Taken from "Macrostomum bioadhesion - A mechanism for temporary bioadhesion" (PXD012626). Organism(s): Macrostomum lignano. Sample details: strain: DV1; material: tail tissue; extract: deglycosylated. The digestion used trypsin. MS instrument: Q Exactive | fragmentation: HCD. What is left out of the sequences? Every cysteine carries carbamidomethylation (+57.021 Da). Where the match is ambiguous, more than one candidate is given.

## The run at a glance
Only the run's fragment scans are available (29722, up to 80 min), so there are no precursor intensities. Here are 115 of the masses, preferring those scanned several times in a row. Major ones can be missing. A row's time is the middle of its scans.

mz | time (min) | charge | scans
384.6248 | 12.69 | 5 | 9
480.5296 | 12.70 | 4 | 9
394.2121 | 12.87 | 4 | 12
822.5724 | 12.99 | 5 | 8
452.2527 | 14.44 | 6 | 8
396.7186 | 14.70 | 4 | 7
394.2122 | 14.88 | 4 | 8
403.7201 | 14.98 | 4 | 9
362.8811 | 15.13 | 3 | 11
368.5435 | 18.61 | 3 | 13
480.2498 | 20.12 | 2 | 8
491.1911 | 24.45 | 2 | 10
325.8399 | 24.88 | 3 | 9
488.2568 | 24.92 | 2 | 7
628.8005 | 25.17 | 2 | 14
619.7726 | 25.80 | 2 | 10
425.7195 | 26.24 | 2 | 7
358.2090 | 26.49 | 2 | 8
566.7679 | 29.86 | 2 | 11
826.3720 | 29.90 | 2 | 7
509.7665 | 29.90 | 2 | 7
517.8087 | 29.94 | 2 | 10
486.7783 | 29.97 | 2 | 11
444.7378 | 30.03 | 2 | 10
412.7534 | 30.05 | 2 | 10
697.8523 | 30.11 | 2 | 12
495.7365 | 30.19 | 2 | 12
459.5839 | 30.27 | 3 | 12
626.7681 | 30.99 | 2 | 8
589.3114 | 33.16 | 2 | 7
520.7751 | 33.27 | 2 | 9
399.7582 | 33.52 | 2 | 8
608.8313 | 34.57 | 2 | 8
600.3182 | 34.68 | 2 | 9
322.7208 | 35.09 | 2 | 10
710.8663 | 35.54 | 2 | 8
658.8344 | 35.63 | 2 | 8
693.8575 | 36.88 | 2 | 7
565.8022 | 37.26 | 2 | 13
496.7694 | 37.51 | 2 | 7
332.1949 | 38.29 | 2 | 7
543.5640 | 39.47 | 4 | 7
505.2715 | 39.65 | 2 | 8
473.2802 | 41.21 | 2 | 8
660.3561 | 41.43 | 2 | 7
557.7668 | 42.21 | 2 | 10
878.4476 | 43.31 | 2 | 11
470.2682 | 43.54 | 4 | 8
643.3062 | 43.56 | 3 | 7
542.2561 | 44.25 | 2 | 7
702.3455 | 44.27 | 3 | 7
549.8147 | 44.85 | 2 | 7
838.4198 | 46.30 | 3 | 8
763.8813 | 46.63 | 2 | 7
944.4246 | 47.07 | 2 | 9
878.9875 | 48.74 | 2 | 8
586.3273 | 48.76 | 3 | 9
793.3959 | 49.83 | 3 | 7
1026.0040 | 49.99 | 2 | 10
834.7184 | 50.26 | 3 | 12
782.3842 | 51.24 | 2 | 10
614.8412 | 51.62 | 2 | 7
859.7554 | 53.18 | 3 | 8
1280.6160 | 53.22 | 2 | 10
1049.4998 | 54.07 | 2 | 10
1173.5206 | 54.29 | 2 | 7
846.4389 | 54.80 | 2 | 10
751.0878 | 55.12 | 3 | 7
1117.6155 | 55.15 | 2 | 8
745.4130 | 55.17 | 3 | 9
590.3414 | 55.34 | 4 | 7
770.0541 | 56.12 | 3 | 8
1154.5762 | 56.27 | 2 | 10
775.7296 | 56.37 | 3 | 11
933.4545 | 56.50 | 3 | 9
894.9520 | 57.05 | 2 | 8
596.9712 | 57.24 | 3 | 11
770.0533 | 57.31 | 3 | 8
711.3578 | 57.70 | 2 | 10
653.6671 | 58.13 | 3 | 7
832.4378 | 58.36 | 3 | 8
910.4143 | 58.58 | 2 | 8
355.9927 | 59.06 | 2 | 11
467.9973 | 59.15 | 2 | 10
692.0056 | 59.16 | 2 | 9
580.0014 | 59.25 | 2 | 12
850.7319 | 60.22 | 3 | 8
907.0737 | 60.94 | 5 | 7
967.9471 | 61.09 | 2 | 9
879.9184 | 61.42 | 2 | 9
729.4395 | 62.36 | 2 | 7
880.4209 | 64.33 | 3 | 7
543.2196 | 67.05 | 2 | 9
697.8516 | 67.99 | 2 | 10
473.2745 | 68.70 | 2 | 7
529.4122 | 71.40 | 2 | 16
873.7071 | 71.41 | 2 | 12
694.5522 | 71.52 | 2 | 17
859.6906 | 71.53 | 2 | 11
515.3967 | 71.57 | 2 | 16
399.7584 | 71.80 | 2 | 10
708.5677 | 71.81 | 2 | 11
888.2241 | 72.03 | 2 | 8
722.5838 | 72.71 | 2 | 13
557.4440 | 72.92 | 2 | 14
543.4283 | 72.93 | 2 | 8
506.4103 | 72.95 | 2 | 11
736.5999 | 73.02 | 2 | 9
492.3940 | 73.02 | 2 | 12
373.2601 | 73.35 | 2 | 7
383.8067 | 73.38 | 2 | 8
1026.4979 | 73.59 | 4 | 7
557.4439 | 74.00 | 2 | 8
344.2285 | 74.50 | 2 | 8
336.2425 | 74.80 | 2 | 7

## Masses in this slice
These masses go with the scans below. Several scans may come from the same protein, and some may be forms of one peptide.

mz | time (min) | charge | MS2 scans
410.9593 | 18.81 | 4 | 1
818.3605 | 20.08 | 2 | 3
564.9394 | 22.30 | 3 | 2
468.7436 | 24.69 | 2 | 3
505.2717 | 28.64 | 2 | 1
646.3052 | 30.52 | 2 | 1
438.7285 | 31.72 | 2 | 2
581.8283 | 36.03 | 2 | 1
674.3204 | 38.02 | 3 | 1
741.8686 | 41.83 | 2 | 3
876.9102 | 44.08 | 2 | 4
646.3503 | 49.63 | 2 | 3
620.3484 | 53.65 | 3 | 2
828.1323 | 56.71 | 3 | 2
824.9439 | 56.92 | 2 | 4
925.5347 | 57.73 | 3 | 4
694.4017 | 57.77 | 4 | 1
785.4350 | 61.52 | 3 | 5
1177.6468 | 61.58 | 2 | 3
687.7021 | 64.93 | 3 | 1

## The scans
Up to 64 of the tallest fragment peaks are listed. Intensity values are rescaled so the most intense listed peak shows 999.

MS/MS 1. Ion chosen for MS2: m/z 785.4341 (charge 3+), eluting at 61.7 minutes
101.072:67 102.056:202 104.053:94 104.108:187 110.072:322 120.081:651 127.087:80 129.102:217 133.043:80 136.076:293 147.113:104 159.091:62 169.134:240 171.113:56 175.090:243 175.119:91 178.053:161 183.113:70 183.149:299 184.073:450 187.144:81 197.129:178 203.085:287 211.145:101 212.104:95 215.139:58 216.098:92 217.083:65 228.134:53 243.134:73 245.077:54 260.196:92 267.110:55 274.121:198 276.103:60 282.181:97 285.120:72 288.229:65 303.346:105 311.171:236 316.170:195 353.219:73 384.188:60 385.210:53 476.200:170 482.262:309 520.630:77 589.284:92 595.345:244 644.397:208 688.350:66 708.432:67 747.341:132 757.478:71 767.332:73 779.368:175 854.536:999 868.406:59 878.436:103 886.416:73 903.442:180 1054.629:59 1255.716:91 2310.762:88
Ion assignments: 854.54 -> y8 | 482.26 -> int(PIAAE) | 203.09 -> b2 | 595.35 -> int(PIAAEI) | 175.09 -> a2 | 311.17 -> int(NPV) | 129.10 -> y1-H2O | 644.40 -> y6 | 102.06 -> immonium E | 316.17 -> b3 | 903.44 -> b8 | 476.20 -> b4 | 147.11 -> y1 | 282.18 -> int(PIA) | 104.05 -> immonium M | 589.28 -> b5 | 260.20 -> y2 | 1255.72 -> y12 | 187.14 -> y3 2+ | 133.04 -> immonium C(cam) | 886.42 -> b8-NH3 | 353.22 -> int(PIAA) | 757.48 -> y7 | 688.35 -> b6 | 385.21 -> int(STVP)
Sequences that fit: {"AMICIVTNPVNSTVPIAAEILK": "confident"}

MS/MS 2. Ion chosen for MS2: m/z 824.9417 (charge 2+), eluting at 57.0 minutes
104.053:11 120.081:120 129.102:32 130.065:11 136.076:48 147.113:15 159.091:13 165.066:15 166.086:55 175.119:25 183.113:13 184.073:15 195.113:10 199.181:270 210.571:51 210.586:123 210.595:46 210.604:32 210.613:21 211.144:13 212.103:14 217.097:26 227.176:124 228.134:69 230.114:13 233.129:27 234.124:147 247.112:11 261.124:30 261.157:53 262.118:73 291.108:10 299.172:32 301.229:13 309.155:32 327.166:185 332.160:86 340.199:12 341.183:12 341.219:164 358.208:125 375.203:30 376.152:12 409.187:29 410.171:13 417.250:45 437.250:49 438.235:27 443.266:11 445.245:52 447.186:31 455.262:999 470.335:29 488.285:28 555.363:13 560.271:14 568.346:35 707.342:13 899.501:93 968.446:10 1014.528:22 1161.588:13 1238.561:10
Ion assignments: 455.26 -> y4 | 199.18 -> a2 | 341.22 -> b3 | 234.12 -> int(NF-CO) | 358.21 -> y3 | 227.18 -> b2 | 120.08 -> immonium F | 899.50 -> y8 | 332.16 -> int(PYA) | 262.12 -> int(NF) | 228.13 -> int(IN) | 261.16 -> y2 | 445.25 -> int(PYAI) | 437.25 -> y4-H2O | 136.08 -> immonium Y | 568.35 -> y5 | 129.10 -> y1-H2O | 309.16 -> int(PPN) | 447.19 -> int(DPYA) | 261.12 -> int(PY) | 375.20 -> int(INF) | 409.19 -> int(NFF) | 488.29 -> b4 | 438.24 -> y4-NH3 | 233.13 -> int(PY-CO) | 1014.53 -> y9 | 147.11 -> y1 | 212.10 -> int(PN) | 410.17 -> int(FFD) | 211.14 -> int(IP) | 1161.59 -> y10 | 340.20 -> y3-H2O | 341.18 -> y3-NH3 | 376.15 -> int(DPY) | 195.11 -> int(PP)
Sequences that fit: {"LINFFDPYAIPPNK": "confident"}

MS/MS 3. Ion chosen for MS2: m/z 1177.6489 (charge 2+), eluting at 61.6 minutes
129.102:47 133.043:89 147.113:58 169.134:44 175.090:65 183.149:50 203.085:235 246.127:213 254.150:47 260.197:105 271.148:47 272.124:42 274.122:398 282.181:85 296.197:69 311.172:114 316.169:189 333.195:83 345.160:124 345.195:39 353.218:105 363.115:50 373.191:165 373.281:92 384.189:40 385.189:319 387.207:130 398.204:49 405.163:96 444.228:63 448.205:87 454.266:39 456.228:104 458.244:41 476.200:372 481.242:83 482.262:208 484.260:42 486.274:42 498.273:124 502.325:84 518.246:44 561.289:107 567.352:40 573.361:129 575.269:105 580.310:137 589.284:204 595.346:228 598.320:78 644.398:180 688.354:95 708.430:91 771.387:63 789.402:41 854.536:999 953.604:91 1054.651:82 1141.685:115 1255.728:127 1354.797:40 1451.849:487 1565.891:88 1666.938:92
Same neutral mass as scan 1, in a different charge state and at about the same time. Recurring here: that scan's b4, b5, b6, y1, y2, y6, y8 and y12.
Ion assignments: 854.54 -> y8 | 1451.85 -> y14 | 274.12 -> int(IC) | 476.20 -> b4 | 203.09 -> b2 | 595.35 -> int(PIAAEI) | 246.13 -> int(IC-CO) | 482.26 -> int(PIAAE) | 589.28 -> b5 | 316.17 -> b3 | 644.40 -> y6 | 373.19 -> int(CIV) | 387.21 -> int(ICI) | 573.36 -> y5 | 1255.73 -> y12 | 1141.69 -> y11 | 311.17 -> int(NPV) | 561.29 -> a5 | 353.22 -> int(PIAA) | 260.20 -> y2 | 405.16 -> int(MIC) | 688.35 -> b6 | 1666.94 -> y16 | 373.28 -> y3 | 953.60 -> y9 | 133.04 -> immonium C(cam) | 1565.89 -> y15 | 448.21 -> a4 | 282.18 -> int(PIA) | 502.33 -> y4 | 1054.65 -> y10 | 598.32 -> int(PVNSTV) | 175.09 -> a2 | 771.39 -> b7-H2O | 147.11 -> y1 | 398.20 -> int(PVNS) | 129.10 -> y1-H2O | 518.25 -> int(MICI) | 486.27 -> int(ICIV) | 272.12 -> int(AAE) | 789.40 -> b7 | 1354.80 -> y13
Sequences that fit: {"AMICIVTNPVNSTVPIAAEILK": "confident"}

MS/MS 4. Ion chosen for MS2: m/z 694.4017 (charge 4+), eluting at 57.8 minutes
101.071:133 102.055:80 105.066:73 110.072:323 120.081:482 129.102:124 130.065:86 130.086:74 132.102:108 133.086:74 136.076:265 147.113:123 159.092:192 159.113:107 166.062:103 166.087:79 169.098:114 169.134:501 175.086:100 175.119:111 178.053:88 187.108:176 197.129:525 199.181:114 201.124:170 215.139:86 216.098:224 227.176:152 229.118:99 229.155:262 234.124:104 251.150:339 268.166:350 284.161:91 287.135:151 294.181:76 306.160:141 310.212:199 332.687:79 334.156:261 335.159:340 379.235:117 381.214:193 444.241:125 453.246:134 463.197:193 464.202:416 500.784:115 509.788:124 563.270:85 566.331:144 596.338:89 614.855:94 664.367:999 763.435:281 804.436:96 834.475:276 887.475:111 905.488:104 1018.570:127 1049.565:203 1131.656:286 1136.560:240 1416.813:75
Ion assignments: 664.37 -> y6 | 120.08 -> immonium F | 268.17 -> b3-H2O | 110.07 -> immonium H | 763.44 -> y7 | 834.48 -> y8 | 1049.57 -> y10 | 310.21 -> int(PVI) | 381.21 -> y3 | 187.11 -> b2 | 287.14 -> int(SQA) | 101.07 -> immonium Q | 129.10 -> y1-H2O | 147.11 -> y1 | 169.10 -> b2-H2O | 159.11 -> a2 | 284.16 -> y5 2+ | 596.34 -> int(PVISQA) | 332.69 -> y6 2+ | 294.18 -> y2 | 1416.81 -> b15 | 130.09 -> y1-NH3
Sequences that fit: {"VSVPVIGGHSGVTIIPVISQAVPSVSFK": "fairly confident"}

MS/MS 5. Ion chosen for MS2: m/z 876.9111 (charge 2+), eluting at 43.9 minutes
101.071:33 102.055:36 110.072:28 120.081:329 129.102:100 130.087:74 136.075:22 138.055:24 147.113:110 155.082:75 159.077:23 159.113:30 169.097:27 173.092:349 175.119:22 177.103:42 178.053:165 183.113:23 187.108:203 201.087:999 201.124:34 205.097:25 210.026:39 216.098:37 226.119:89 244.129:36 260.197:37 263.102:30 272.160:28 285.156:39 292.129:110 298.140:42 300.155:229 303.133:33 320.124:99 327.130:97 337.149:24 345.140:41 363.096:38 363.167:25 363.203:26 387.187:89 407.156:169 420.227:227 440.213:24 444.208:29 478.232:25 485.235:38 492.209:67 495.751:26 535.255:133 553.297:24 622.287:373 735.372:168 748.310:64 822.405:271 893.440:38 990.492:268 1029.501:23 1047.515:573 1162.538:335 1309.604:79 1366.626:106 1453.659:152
Ion assignments: 201.09 -> b2 | 1047.52 -> y10 | 622.29 -> y5 | 173.09 -> a2 | 1162.54 -> y11 | 120.08 -> immonium F | 822.41 -> y7 | 990.49 -> y9 | 300.16 -> b3 | 420.23 -> y3 | 187.11 -> int(VS) | 407.16 -> int(SGFD) | 735.37 -> y6 | 1453.66 -> y14 | 535.26 -> y4 | 292.13 -> int(SGF) | 147.11 -> y1 | 1366.63 -> y13 | 129.10 -> y1-H2O | 320.12 -> int(GFD) | 226.12 -> int(GPA) | 387.19 -> b4 | 1309.60 -> y12 | 155.08 -> int(GP) | 130.09 -> y1-NH3 | 177.10 -> int(GF-CO) | 893.44 -> y8 | 363.10 -> int(SDC) | 260.20 -> y2 | 102.06 -> immonium E | 244.13 -> int(VSG) | 201.12 -> int(SL) | 159.11 -> int(VS-CO) | 263.10 -> int(FD) | 444.21 -> b5 | 272.16 -> a3 | 169.10 -> int(PA) | 495.75 -> y9 2+ | 205.10 -> int(GF) | 1029.50 -> y10-H2O | 159.08 -> int(AS) | 183.11 -> int(SL-H2O)
Sequences that fit: {"AEVSGFDGPASLSDCLK": "confident"}

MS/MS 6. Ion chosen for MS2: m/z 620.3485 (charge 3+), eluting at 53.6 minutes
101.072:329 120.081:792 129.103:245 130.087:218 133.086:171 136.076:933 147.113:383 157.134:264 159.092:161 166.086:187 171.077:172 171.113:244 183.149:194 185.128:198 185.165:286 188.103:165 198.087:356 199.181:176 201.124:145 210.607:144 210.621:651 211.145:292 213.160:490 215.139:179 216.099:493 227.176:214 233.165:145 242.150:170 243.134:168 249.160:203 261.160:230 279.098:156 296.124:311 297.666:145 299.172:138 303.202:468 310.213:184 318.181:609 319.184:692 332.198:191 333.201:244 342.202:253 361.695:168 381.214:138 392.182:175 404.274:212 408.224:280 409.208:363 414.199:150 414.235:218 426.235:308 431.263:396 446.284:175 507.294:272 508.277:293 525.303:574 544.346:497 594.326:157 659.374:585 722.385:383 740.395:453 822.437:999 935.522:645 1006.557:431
Ion assignments: 822.44 -> y7 | 136.08 -> immonium Y | 935.52 -> y8 | 659.37 -> y6 | 525.30 -> b5 | 544.35 -> y5 | 216.10 -> b2 | 213.16 -> int(LV) | 303.20 -> y3 | 740.40 -> b7 | 1006.56 -> y9 | 431.26 -> y4 | 722.39 -> b7-H2O | 147.11 -> y1 | 409.21 -> b4-NH3 | 198.09 -> b2-H2O | 101.07 -> a1 | 296.12 -> b3-NH3 | 426.24 -> b4 | 508.28 -> b5-NH3 | 211.15 -> int(PL) | 185.17 -> int(LV-CO) | 408.22 -> b4-H2O | 507.29 -> b5-H2O | 157.13 -> int(LA-CO) | 129.10 -> y1-H2O | 414.24 -> y4-NH3 | 130.09 -> y1-NH3 | 185.13 -> int(LA) | 183.15 -> int(PL-CO) | 310.21 -> int(PLV) | 392.18 -> int(LYD) | 242.15 -> int(QL) | 188.10 -> a2 | 594.33 -> b6-H2O | 279.10 -> int(YD) | 414.20 -> int(DIQG) | 299.17 -> int(IQG)
Sequences that fit: {"QSPLVSQLALYDIQGVK": "confident"}

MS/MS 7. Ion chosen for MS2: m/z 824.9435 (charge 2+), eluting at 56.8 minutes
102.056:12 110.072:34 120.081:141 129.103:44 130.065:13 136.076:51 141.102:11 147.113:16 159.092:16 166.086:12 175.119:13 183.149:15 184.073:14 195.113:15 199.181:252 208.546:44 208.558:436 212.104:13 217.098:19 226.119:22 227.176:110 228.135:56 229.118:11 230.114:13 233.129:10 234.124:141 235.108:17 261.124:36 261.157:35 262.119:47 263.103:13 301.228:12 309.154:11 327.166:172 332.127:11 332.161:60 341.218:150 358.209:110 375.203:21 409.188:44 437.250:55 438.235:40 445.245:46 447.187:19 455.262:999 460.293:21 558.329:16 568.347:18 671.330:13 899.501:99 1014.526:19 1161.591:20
Same precursor as scan 2 and at about the same time. Recurring here: scan 2's y1, y2, y3, y4, y5, y8, y9 and y10.
Ion assignments: 455.26 -> y4 | 199.18 -> a2 | 341.22 -> b3 | 120.08 -> immonium F | 234.12 -> int(NF-CO) | 358.21 -> y3 | 227.18 -> b2 | 899.50 -> y8 | 332.16 -> int(PYA) | 228.14 -> int(IN) | 437.25 -> y4-H2O | 136.08 -> immonium Y | 262.12 -> int(NF) | 445.25 -> int(PYAI) | 129.10 -> y1-H2O | 409.19 -> int(NFF) | 438.24 -> y4-NH3 | 261.12 -> int(PY) | 261.16 -> y2 | 375.20 -> int(INF) | 1161.59 -> y10 | 1014.53 -> y9 | 447.19 -> int(DPYA) | 568.35 -> y5 | 235.11 -> int(YA) | 147.11 -> y1 | 195.11 -> int(PP) | 212.10 -> int(PN) | 263.10 -> int(FD) | 309.15 -> int(PPN) | 233.13 -> int(PY-CO)
Sequences that fit: {"LINFFDPYAIPPNK": "confident"}

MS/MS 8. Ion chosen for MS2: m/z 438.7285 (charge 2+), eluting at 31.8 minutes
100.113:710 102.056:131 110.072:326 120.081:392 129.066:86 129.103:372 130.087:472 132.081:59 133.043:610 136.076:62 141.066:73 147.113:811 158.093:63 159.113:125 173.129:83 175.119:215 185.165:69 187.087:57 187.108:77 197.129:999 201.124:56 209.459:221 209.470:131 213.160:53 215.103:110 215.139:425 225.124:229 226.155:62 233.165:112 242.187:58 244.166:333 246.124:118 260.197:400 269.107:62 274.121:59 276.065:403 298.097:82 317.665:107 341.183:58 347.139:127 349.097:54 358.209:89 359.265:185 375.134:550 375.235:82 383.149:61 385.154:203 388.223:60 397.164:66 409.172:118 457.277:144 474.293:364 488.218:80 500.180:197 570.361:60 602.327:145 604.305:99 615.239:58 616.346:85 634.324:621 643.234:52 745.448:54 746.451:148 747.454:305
Ion assignments: no assignments
Sequences that fit: unknown

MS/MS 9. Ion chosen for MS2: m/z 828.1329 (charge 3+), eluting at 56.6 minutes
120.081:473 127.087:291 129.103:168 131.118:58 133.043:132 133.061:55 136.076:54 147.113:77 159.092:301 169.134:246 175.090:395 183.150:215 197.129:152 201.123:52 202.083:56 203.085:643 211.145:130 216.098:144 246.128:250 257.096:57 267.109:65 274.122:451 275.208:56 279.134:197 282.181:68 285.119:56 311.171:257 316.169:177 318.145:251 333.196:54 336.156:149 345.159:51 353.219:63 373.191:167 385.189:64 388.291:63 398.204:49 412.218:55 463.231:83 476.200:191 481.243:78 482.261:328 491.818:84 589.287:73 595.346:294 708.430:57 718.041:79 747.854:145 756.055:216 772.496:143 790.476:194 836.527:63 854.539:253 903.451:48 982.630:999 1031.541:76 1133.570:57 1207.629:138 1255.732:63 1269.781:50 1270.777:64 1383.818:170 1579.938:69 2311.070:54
Against scan 3, this peptide measures about 128.09 Da heavier. Recurring here: scan 3's b2, b3, b4, b5 and y1. Moved by the same mass: scan 3's y2 to 388.29 (y3 here), y6 to 772.50 (y7 here), y8 to 982.63 (y9 here), y11 to 1269.78 (y12 here), y12 to 1383.82 (y13 here).
Ion assignments: 982.63 -> y9 | 203.09 -> b2 | 175.09 -> a2 | 482.26 -> int(PIAAE) | 595.35 -> int(PIAAEI) | 311.17 -> int(NPV) | 790.48 -> y15 2+ | 476.20 -> b4 | 316.17 -> b3 | 1383.82 -> y13 | 129.10 -> y1-H2O | 373.19 -> int(CIV) | 772.50 -> y7 | 133.04 -> immonium C(cam) | 491.82 -> y9 2+ | 147.11 -> y1 | 589.29 -> b5 | 1579.94 -> y15 | 282.18 -> int(PIA) | 1270.78 -> y12 isotope | 388.29 -> y3 | 353.22 -> int(PIAA) | 275.21 -> y2 | 412.22 -> int(VTNP) | 1269.78 -> y12 | 398.20 -> int(PVNS) | 903.45 -> b8
Sequences that fit: {"AMICIVTNPVNSTVPIAAEILKK": "confident"}

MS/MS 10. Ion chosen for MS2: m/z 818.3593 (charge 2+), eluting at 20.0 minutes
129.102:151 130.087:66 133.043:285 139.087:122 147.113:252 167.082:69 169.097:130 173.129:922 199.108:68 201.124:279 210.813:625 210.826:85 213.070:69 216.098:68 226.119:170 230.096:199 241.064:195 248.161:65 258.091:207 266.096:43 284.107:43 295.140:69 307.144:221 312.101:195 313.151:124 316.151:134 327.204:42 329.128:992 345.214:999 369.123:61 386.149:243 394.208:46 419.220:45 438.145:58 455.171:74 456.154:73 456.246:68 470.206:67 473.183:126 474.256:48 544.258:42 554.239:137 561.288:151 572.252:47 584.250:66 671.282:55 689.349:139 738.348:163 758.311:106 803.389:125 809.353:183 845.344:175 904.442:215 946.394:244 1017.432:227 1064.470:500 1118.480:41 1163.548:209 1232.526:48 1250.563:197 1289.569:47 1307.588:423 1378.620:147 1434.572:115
Ion assignments: 345.21 -> y3 | 329.13 -> b3 | 1064.47 -> y10 | 1307.59 -> y13 | 133.04 -> a1 | 147.11 -> y1 | 386.15 -> b4 | 904.44 -> y9 | 1163.55 -> y11 | 258.09 -> b2 | 230.10 -> a2 | 1250.56 -> y12 | 809.35 -> precursor-H2O 2+ | 226.12 -> int(PAG) | 738.35 -> y15 2+ | 129.10 -> y1-H2O | 561.29 -> y5 | 1378.62 -> y14 | 689.35 -> y7 | 554.24 -> b6-H2O | 169.10 -> int(PA) | 473.18 -> b5 | 803.39 -> y8 | 313.15 -> int(PAGS) | 455.17 -> b5-H2O | 216.10 -> int(TN) | 199.11 -> int(PT) | 456.25 -> y4-H2O | 130.09 -> y1-NH3 | 248.16 -> y2 | 474.26 -> y4 | 572.25 -> b6 | 1289.57 -> y13-H2O | 544.26 -> y5-NH3 | 327.20 -> y3-H2O
Sequences that fit: {"CPAGSVCTNGASEPTK": "confident"}

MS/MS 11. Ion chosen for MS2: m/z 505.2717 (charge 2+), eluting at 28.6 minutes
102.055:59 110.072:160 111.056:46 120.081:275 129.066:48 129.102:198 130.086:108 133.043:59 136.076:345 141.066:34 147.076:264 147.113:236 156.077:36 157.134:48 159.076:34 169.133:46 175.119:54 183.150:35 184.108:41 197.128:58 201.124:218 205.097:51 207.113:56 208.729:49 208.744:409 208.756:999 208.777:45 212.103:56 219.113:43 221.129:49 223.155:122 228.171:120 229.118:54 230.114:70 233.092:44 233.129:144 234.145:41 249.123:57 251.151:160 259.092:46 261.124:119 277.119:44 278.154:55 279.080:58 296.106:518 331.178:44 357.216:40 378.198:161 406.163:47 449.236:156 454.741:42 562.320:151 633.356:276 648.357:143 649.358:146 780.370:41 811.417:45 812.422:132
Ion assignments: 633.36 -> y7 | 120.08 -> immonium F | 147.11 -> y1 | 129.10 -> y1-H2O | 378.20 -> y4 | 449.24 -> y5 | 562.32 -> y6 | 130.09 -> y1-NH3 | 230.11 -> b3 | 212.10 -> b3-H2O | 129.07 -> b2 | 111.06 -> b2-H2O | 234.15 -> y2
Sequences that fit: {"AGTFAIAGSSK": "confident"}

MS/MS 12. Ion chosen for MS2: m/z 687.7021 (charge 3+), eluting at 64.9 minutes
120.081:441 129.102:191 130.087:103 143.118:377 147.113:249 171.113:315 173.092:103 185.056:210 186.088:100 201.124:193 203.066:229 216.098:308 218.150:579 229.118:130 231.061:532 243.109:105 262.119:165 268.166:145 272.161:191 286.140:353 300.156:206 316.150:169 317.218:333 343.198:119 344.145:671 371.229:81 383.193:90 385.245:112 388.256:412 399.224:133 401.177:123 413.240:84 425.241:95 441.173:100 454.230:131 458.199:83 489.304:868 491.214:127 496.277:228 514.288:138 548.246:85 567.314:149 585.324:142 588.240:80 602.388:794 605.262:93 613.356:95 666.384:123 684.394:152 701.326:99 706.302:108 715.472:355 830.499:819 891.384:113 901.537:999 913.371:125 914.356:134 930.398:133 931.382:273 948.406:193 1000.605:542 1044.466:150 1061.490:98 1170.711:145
Ion assignments: 901.54 -> y9 | 489.30 -> y5 | 830.50 -> y8 | 602.39 -> y6 | 344.15 -> b3 | 218.15 -> y2 | 1000.61 -> y10 | 231.06 -> b2 | 120.08 -> immonium F | 388.26 -> y4 | 143.12 -> int(GI-CO) | 715.47 -> y7 | 286.14 -> int(VAD) | 317.22 -> y3 | 171.11 -> int(GI) | 216.10 -> int(NT) | 931.38 -> b9-NH3 | 147.11 -> y1 | 203.07 -> a2 | 300.16 -> int(ADL) | 201.12 -> y2-NH3 | 948.41 -> b9 | 129.10 -> y1-H2O | 272.16 -> int(TAV) | 316.15 -> a3 | 262.12 -> int(FN) | 1044.47 -> b10-NH3 | 1170.71 -> y12 | 399.22 -> int(IVAD) | 930.40 -> b9-H2O | 229.12 -> int(DL) | 491.21 -> b4 | 401.18 -> int(NTNA) | 343.20 -> int(TAVA) | 891.38 -> b8 | 385.25 -> int(ITAV) | 706.30 -> b6 | 243.11 -> int(NAG) | 173.09 -> int(TA) | 130.09 -> y1-NH3 | 186.09 -> int(NA) | 1061.49 -> b10 | 605.26 -> b5 | 413.24 -> int(ADLI) | 371.23 -> y4-NH3
Sequences that fit: {"DDLFNTNAGIVADLITAVAK": "confident"}

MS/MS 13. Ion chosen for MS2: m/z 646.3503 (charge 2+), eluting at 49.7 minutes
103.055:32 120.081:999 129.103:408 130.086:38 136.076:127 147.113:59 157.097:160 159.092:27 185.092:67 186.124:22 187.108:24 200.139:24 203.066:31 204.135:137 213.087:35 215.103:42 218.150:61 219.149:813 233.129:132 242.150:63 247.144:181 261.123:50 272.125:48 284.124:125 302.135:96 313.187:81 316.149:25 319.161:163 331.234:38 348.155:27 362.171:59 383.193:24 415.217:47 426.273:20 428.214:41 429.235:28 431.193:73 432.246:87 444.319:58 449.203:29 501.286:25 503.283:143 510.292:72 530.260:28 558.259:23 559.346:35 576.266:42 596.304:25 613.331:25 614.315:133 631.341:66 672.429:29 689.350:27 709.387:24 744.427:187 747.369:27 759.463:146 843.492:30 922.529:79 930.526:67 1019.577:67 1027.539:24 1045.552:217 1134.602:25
Ion assignments: 120.08 -> immonium F | 219.15 -> a2 | 129.10 -> y1-H2O | 1045.55 -> y10 | 744.43 -> y7 | 247.14 -> b2 | 319.16 -> y3 | 503.28 -> y5 | 204.14 -> y2 | 614.32 -> y6-NH3 | 302.14 -> y3-NH3 | 432.25 -> y4 | 313.19 -> int(LQA) | 431.19 -> b4-H2O | 930.53 -> y9 | 631.34 -> y6 | 242.15 -> int(LQ) | 362.17 -> b3 | 147.11 -> y1 | 415.22 -> y4-NH3 | 215.10 -> int(VD) | 428.21 -> int(QAID) | 130.09 -> y1-NH3 | 203.07 -> int(DS) | 843.49 -> y8 | 449.20 -> b4 | 530.26 -> b5-H2O | 613.33 -> y6-H2O | 187.11 -> y2-NH3 | 1027.54 -> y10-H2O | 186.12 -> y2-H2O | 426.27 -> int(LQAI)
Sequences that fit: {"FVDSVLQAIDGK": "confident"}
Probable co-eluting peptide: GVDPYSLDLLAK (2+), giving 157.10 -> b2 | 218.15 -> y2 | 272.13 -> b3 | 331.23 -> y3 | 444.32 -> y4 | 559.35 -> y5 | 672.43 -> y6 | 759.46 -> y7 | 922.53 -> y8 | 1019.58 -> y9 | 1134.60 -> y10

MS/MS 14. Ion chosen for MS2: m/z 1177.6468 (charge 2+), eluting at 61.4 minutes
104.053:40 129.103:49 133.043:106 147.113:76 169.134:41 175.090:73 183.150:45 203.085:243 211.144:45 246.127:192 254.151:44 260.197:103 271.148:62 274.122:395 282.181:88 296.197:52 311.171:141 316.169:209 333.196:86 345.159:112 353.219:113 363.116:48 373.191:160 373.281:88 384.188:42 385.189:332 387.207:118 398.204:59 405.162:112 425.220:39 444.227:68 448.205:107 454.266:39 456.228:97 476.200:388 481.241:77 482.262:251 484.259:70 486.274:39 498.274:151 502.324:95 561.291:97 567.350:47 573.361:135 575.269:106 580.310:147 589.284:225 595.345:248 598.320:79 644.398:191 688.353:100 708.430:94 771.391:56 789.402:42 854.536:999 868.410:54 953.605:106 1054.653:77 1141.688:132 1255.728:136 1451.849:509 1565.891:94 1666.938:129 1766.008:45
The same neutral mass as scan 1, in a different charge state and at about the same time. Recurring here: scan 1's b4, b5, b6, y1, y2, y6, y8 and y12.
Ion assignments: 854.54 -> y8 | 1451.85 -> y14 | 274.12 -> int(IC) | 476.20 -> b4 | 482.26 -> int(PIAAE) | 595.35 -> int(PIAAEI) | 203.09 -> b2 | 589.28 -> b5 | 316.17 -> b3 | 246.13 -> int(IC-CO) | 644.40 -> y6 | 373.19 -> int(CIV) | 311.17 -> int(NPV) | 1255.73 -> y12 | 573.36 -> y5 | 1141.69 -> y11 | 1666.94 -> y16 | 387.21 -> int(ICI) | 353.22 -> int(PIAA) | 405.16 -> int(MIC) | 448.21 -> a4 | 133.04 -> immonium C(cam) | 953.61 -> y9 | 260.20 -> y2 | 688.35 -> b6 | 561.29 -> a5 | 502.32 -> y4 | 1565.89 -> y15 | 373.28 -> y3 | 282.18 -> int(PIA) | 598.32 -> int(PVNSTV) | 1054.65 -> y10 | 147.11 -> y1 | 175.09 -> a2 | 398.20 -> int(PVNS) | 771.39 -> b7-H2O | 129.10 -> y1-H2O | 183.15 -> int(PI-CO) | 211.14 -> int(PI) | 1766.01 -> y17 | 789.40 -> b7 | 104.05 -> immonium M | 486.27 -> int(ICIV)
Sequences that fit: {"AMICIVTNPVNSTVPIAAEILK": "confident"}

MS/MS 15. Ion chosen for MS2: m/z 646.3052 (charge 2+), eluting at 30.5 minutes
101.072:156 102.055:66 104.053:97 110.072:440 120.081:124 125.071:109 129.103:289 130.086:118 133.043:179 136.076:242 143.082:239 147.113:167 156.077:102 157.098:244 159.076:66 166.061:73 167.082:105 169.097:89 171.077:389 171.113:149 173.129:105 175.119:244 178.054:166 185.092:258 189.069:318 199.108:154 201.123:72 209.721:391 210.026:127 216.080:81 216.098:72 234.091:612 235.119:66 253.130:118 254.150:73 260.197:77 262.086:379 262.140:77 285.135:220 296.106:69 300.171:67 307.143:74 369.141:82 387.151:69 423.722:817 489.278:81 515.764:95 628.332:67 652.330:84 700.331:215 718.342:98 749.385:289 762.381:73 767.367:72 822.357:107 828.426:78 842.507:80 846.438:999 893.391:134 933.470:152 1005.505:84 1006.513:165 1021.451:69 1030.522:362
Ion assignments: 846.44 -> y8 | 423.72 -> y8 2+ | 234.09 -> a2 | 262.09 -> b2 | 1030.52 -> y10 | 129.10 -> y1-H2O | 749.39 -> y7 | 133.04 -> a1 | 147.11 -> y1 | 933.47 -> y9 | 120.08 -> immonium F | 130.09 -> y1-NH3 | 515.76 -> y10 2+ | 652.33 -> y6 | 828.43 -> y8-H2O | 262.14 -> y2
Sequences that fit: {"CTPSPPGSFVDK": "confident"}

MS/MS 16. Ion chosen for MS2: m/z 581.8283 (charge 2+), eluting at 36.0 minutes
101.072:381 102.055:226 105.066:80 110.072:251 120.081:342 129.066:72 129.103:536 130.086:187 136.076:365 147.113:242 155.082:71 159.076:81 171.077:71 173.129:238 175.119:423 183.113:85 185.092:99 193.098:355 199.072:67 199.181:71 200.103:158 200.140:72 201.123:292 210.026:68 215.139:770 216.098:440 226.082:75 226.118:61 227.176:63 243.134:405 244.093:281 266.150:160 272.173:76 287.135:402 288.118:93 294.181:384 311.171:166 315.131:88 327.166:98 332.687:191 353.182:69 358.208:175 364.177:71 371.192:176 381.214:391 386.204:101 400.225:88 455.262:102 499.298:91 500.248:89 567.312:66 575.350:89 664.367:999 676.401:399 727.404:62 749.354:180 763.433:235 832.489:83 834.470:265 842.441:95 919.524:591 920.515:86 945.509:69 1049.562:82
Against scan 4, this peptide measures about 1611.94 Da lighter. Recurring here: that scan's y1, y2, y3, y6, y6 2+, y7, y8 and y10.
Ion assignments: 664.37 -> y6 | 129.10 -> y1-H2O | 287.14 -> int(SQA) | 381.21 -> y3 | 294.18 -> y2 | 101.07 -> immonium Q | 120.08 -> immonium F | 201.12 -> b2 | 834.47 -> y8 | 147.11 -> y1 | 173.13 -> a2 | 763.43 -> y7 | 332.69 -> y6 2+ | 130.09 -> y1-NH3 | 371.19 -> int(PSVS) | 311.17 -> b3-H2O | 386.20 -> int(SQAV) | 183.11 -> b2-H2O | 1049.56 -> y10 | 945.51 -> y9-NH3 | 567.31 -> y5
Sequences that fit: {"ISQAVPSVSFK": "confident"}
Probable co-eluting peptide: LESGVTSISLR (2+), giving 175.12 -> y1 | 243.13 -> b2 | 575.35 -> y5 | 676.40 -> y6 | 832.49 -> y8 | 919.52 -> y9

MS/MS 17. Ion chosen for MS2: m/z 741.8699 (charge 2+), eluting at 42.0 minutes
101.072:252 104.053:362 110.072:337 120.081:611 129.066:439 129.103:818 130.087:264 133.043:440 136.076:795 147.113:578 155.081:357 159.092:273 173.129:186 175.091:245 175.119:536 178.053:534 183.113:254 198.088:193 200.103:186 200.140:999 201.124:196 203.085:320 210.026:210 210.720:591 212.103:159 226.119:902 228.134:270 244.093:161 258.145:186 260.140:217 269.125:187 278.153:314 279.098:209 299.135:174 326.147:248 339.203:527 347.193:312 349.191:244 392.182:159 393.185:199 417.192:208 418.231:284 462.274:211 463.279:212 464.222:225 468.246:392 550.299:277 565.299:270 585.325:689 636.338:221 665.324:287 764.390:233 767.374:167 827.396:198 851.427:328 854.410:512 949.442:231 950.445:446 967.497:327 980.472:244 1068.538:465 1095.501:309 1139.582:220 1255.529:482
Ion assignments: 129.10 -> y1-H2O | 120.08 -> immonium F | 147.11 -> y1 | 854.41 -> y8 | 1068.54 -> y10 | 129.07 -> b2 | 104.05 -> immonium M | 967.50 -> y9 | 347.19 -> y3 | 418.23 -> y4 | 565.30 -> y5 | 130.09 -> y1-NH3 | 101.07 -> a2 | 326.15 -> b5-H2O | 636.34 -> y6 | 1139.58 -> y11 | 200.10 -> b3 | 258.15 -> y2-H2O | 767.37 -> y7
Sequences that fit: {"AGAGSATLSMAFAAEK": "confident"}
Probable co-eluting peptide: NLCDESVDEFVR (2+), giving 175.12 -> y1 | 228.13 -> b2 | 550.30 -> y4 | 665.32 -> y5 | 764.39 -> y6 | 851.43 -> y7 | 980.47 -> y8 | 1095.50 -> y9 | 1255.53 -> y10

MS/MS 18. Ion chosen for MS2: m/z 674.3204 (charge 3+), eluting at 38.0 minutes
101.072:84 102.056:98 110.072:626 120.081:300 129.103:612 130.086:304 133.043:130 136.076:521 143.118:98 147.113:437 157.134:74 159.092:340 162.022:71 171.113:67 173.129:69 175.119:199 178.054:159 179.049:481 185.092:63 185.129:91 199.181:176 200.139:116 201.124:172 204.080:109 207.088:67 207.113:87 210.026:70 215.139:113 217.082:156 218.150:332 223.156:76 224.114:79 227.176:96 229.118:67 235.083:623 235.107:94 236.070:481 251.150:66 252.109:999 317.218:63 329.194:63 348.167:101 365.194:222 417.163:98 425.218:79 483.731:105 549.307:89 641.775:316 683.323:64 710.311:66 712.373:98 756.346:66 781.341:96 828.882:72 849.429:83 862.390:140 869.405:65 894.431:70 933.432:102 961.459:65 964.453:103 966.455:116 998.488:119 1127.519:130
Ion assignments: 252.11 -> b2 | 110.07 -> immonium H | 235.08 -> b2-NH3 | 129.10 -> y1-H2O | 136.08 -> immonium Y | 147.11 -> y1 | 218.15 -> y2 | 130.09 -> y1-NH3 | 365.19 -> b3 | 201.12 -> y2-NH3 | 217.08 -> int(SE) | 1127.52 -> y9 | 200.14 -> y2-H2O | 964.45 -> y8 | 348.17 -> b3-NH3 | 143.12 -> int(VA-CO) | 102.06 -> immonium E | 417.16 -> int(SEEA) | 712.37 -> y6 | 781.34 -> b7 | 185.13 -> int(AL) | 549.31 -> y5 | 849.43 -> y7 | 224.11 -> a2 | 425.22 -> y7 2+ | 223.16 -> int(HI-CO) | 157.13 -> int(AL-CO) | 828.88 -> y14 2+ | 894.43 -> b8 | 171.11 -> int(VA) | 251.15 -> int(HI) | 710.31 -> b6 | 317.22 -> y3
Sequences that fit: {"NHISEEALYDHYMTVAK": "confident"}

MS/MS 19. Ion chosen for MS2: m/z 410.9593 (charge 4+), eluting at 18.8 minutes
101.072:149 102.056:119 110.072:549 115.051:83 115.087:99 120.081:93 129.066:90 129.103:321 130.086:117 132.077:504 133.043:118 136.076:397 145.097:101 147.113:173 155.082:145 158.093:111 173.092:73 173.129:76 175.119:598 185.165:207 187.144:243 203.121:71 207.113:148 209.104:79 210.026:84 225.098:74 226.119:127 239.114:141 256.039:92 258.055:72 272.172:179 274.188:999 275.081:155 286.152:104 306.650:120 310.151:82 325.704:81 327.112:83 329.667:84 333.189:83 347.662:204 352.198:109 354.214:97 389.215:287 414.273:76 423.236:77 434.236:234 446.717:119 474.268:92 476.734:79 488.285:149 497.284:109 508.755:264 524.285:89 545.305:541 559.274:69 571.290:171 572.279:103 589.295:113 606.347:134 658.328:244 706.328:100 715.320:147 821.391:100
Ion assignments: 175.12 -> y1 | 110.07 -> immonium H | 136.08 -> immonium Y | 658.33 -> y6 | 187.14 -> a2 | 434.24 -> y4 | 571.29 -> y5 | 226.12 -> int(PGA) | 446.72 -> y8 2+ | 158.09 -> y1-NH3 | 352.20 -> b3 | 286.15 -> y5 2+ | 821.39 -> y7 | 524.29 -> b5 | 329.67 -> y6 2+ | 333.19 -> y3 | 310.15 -> int(THA) | 423.24 -> b4 | 559.27 -> y11 2+
Sequences that fit: {"ITHATPGAAYSHTASR": "confident"}

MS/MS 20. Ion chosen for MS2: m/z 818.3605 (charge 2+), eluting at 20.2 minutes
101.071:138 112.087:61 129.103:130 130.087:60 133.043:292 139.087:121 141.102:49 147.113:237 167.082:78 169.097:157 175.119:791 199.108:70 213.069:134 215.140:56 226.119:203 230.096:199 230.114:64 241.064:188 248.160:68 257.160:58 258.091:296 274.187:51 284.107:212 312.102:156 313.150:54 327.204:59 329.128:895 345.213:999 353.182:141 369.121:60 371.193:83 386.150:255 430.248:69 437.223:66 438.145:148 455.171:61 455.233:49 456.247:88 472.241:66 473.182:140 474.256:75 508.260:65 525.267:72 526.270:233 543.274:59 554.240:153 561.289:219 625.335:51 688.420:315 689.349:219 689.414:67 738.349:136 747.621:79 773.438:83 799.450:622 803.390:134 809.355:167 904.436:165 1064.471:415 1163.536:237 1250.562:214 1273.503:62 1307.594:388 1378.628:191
Same precursor as scan 10 and at about the same time. Recurring here: scan 10's y8, y9, y10, y11, y12, y13, y14 and y15 2+.
Ion assignments: 345.21 -> y3 | 329.13 -> b3 | 1064.47 -> y10 | 1307.59 -> y13 | 258.09 -> b2 | 133.04 -> a1 | 386.15 -> b4 | 1163.54 -> y11 | 147.11 -> y1 | 689.35 -> y7 | 561.29 -> y5 | 1250.56 -> y12 | 226.12 -> int(PAG) | 230.10 -> a2 | 1378.63 -> y14 | 809.36 -> precursor-H2O 2+ | 904.44 -> y9 | 169.10 -> int(PA) | 554.24 -> b6-H2O | 473.18 -> b5 | 738.35 -> y15 2+ | 803.39 -> y8 | 129.10 -> y1-H2O | 456.25 -> y4-H2O | 474.26 -> y4 | 199.11 -> int(PT) | 248.16 -> y2 | 1273.50 -> b13-H2O | 455.17 -> b5-H2O | 130.09 -> y1-NH3 | 327.20 -> y3-H2O | 543.27 -> y5-H2O | 313.15 -> int(PAGS) | 141.10 -> int(PA-CO)
Sequences that fit: {"CPAGSVCTNGASEPTK": "confident"}

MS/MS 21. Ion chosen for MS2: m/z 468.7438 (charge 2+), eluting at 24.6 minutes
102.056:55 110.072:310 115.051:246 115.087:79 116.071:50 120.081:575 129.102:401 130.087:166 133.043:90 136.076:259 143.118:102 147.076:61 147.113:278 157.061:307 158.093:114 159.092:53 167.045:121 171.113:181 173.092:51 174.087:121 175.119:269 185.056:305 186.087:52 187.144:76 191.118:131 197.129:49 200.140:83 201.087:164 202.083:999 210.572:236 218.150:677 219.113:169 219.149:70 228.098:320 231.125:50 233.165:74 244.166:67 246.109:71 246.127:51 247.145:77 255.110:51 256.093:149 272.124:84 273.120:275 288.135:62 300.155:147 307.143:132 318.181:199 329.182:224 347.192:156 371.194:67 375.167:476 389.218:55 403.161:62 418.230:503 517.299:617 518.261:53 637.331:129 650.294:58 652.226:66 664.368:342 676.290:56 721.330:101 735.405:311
Ion assignments: 202.08 -> b2 | 218.15 -> y2 | 517.30 -> y5 | 120.08 -> immonium F | 418.23 -> y4 | 129.10 -> y1-H2O | 664.37 -> y6 | 735.41 -> y7 | 185.06 -> b2-NH3 | 147.11 -> y1 | 273.12 -> b3 | 329.18 -> y3-H2O | 318.18 -> int(AFV) | 171.11 -> int(VA) | 219.11 -> int(AF) | 130.09 -> y1-NH3 | 201.09 -> int(AE) | 347.19 -> y3 | 256.09 -> b3-NH3 | 300.16 -> int(VAE) | 191.12 -> int(AF-CO) | 174.09 -> a2 | 158.09 -> int(NA-CO) | 143.12 -> int(VA-CO) | 272.12 -> int(AEA) | 200.14 -> y2-H2O | 247.15 -> int(FV) | 219.15 -> int(FV-CO) | 371.19 -> int(VAEA) | 403.16 -> b4-NH3 | 389.22 -> int(AFVA) | 102.06 -> immonium E | 186.09 -> int(NA) | 173.09 -> int(AE-CO) | 255.11 -> b3-H2O
Sequences that fit: {"SNAFVAEAK": "confident"}

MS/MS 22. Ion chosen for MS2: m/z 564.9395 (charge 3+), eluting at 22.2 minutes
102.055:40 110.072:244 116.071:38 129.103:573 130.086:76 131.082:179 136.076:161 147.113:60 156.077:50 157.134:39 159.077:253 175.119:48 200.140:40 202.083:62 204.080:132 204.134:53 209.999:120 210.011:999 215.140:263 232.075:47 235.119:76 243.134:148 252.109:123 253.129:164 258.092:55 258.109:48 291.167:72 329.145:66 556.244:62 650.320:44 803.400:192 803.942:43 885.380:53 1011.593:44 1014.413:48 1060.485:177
Ion assignments: 129.10 -> y1-H2O | 159.08 -> b2 | 803.40 -> y8 | 131.08 -> a2 | 1060.49 -> y10 | 130.09 -> y1-NH3 | 291.17 -> y3 | 329.15 -> b4-H2O | 147.11 -> y1 | 204.13 -> y2
Sequences that fit: {"TGSTSAKPCPAGTWSGK": "fairly confident"}

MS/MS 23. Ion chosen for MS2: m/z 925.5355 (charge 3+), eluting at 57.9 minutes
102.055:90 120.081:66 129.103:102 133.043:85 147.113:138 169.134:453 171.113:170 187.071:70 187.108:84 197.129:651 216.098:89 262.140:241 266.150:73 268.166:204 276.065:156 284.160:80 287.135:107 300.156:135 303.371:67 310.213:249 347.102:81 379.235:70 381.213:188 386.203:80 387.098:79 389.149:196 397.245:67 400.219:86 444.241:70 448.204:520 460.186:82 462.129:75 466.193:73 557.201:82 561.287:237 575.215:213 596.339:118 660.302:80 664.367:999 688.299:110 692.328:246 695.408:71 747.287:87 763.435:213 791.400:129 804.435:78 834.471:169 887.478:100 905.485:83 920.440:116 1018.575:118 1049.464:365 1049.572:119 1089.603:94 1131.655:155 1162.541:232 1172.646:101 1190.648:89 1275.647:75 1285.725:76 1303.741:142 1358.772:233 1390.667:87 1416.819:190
The same neutral mass as scan 4, at another charge and at about the same time. Recurring here: scan 4's b15, y1, y3, y5 2+, y6, y7, y8 and y10.
Ion assignments: 664.37 -> y6 | 310.21 -> int(PVI) | 1358.77 -> y13 | 763.44 -> y7 | 268.17 -> b3-H2O | 1416.82 -> b15 | 381.21 -> y3 | 834.47 -> y8 | 1303.74 -> b14 | 147.11 -> y1 | 1049.57 -> y10 | 596.34 -> int(PVISQA) | 287.14 -> int(SQA) | 129.10 -> y1-H2O | 1172.65 -> b13-H2O | 1089.60 -> b12 | 1190.65 -> b13 | 400.22 -> int(ISQA) | 187.11 -> b2 | 284.16 -> y5 2+ | 386.20 -> int(SQAV) | 1285.73 -> b14-H2O | 397.25 -> int(PVIS) | 120.08 -> immonium F
Sequences that fit: {"VSVPVIGGHSGVTIIPVISQAVPSVSFK": "fairly confident"}

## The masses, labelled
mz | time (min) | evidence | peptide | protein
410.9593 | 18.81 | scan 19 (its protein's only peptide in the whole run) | ITHATPGAAYSHTASR | alkaline phosphatase (A0A1I8I3W5) (rests on one peptide)
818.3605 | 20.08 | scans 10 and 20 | CPAGSVCTNGASEPTK | Tyrosine-protein kinase ephrin type A/B receptor-like domain-containing protein (A0A267G763)
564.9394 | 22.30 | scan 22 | TGSTSAKPCPAGTWSGK | Tyrosine-protein kinase ephrin type A/B receptor-like domain-containing protein (A0A267G763)
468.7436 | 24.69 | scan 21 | SNAFVAEAK | Malate dehydrogenase (A0A1I8HS03)
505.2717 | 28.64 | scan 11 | AGTFAIAGSSK | Tyrosine-protein kinase ephrin type A/B receptor-like domain-containing protein (A0A267G763)
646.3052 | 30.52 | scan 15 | CTPSPPGSFVDK | Tyrosine-protein kinase ephrin type A/B receptor-like domain-containing protein (A0A267G763)
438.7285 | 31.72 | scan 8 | unassigned | -
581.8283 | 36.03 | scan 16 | ISQAVPSVSFK | Malate dehydrogenase (A0A1I8HS03)
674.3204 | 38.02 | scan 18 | NHISEEALYDHYMTVAK | 4-hydroxy-2-oxoglutarate aldolase, mitochondrial (A0A267G8M4)
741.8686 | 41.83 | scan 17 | AGAGSATLSMAFAAEK | Malate dehydrogenase (A0A1I8HS03)
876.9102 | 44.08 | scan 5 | AEVSGFDGPASLSDCLK | Malate dehydrogenase (A0A1I8HS03)
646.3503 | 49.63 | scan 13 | FVDSVLQAIDGK | Malate dehydrogenase (A0A1I8HS03)
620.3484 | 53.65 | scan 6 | QSPLVSQLALYDIQGVK | a variant or close relative of Malate dehydrogenase (A0A1I8HS03)
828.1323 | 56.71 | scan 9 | AMICIVTNPVNSTVPIAAEILKK | Malate dehydrogenase (A0A1I8HS03)
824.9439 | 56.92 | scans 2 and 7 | LINFFDPYAIPPNK | Uncharacterized protein (A0A267FLE6)
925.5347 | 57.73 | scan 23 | VSVPVIGGHSGVTIIPVISQAVPSVSFK | Malate dehydrogenase (A0A1I8HS03)
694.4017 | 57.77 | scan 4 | VSVPVIGGHSGVTIIPVISQAVPSVSFK | Malate dehydrogenase (A0A1I8HS03)
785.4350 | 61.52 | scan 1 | AMICIVTNPVNSTVPIAAEILK | Malate dehydrogenase (A0A1I8HS03)
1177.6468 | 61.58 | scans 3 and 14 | AMICIVTNPVNSTVPIAAEILK | Malate dehydrogenase (A0A1I8HS03)
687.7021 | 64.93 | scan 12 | DDLFNTNAGIVADLITAVAK | Malate dehydrogenase (A0A1I8HS03)

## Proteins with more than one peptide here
- Scans 1, 3, 4, 5, 6, 9, 12, 13, 14, 16, 17, 21 and 23: 10 peptides of Malate dehydrogenase (A0A1I8HS03) or of its close relatives.
- Scans 10, 11, 15, 20 and 22: 4 peptides of Tyrosine-protein kinase ephrin type A/B receptor-like domain-containing protein (BOX15_Mlig000334g4, A0A267G763). These scans cover residues 22-61 and 119-134 of its 1063 residues.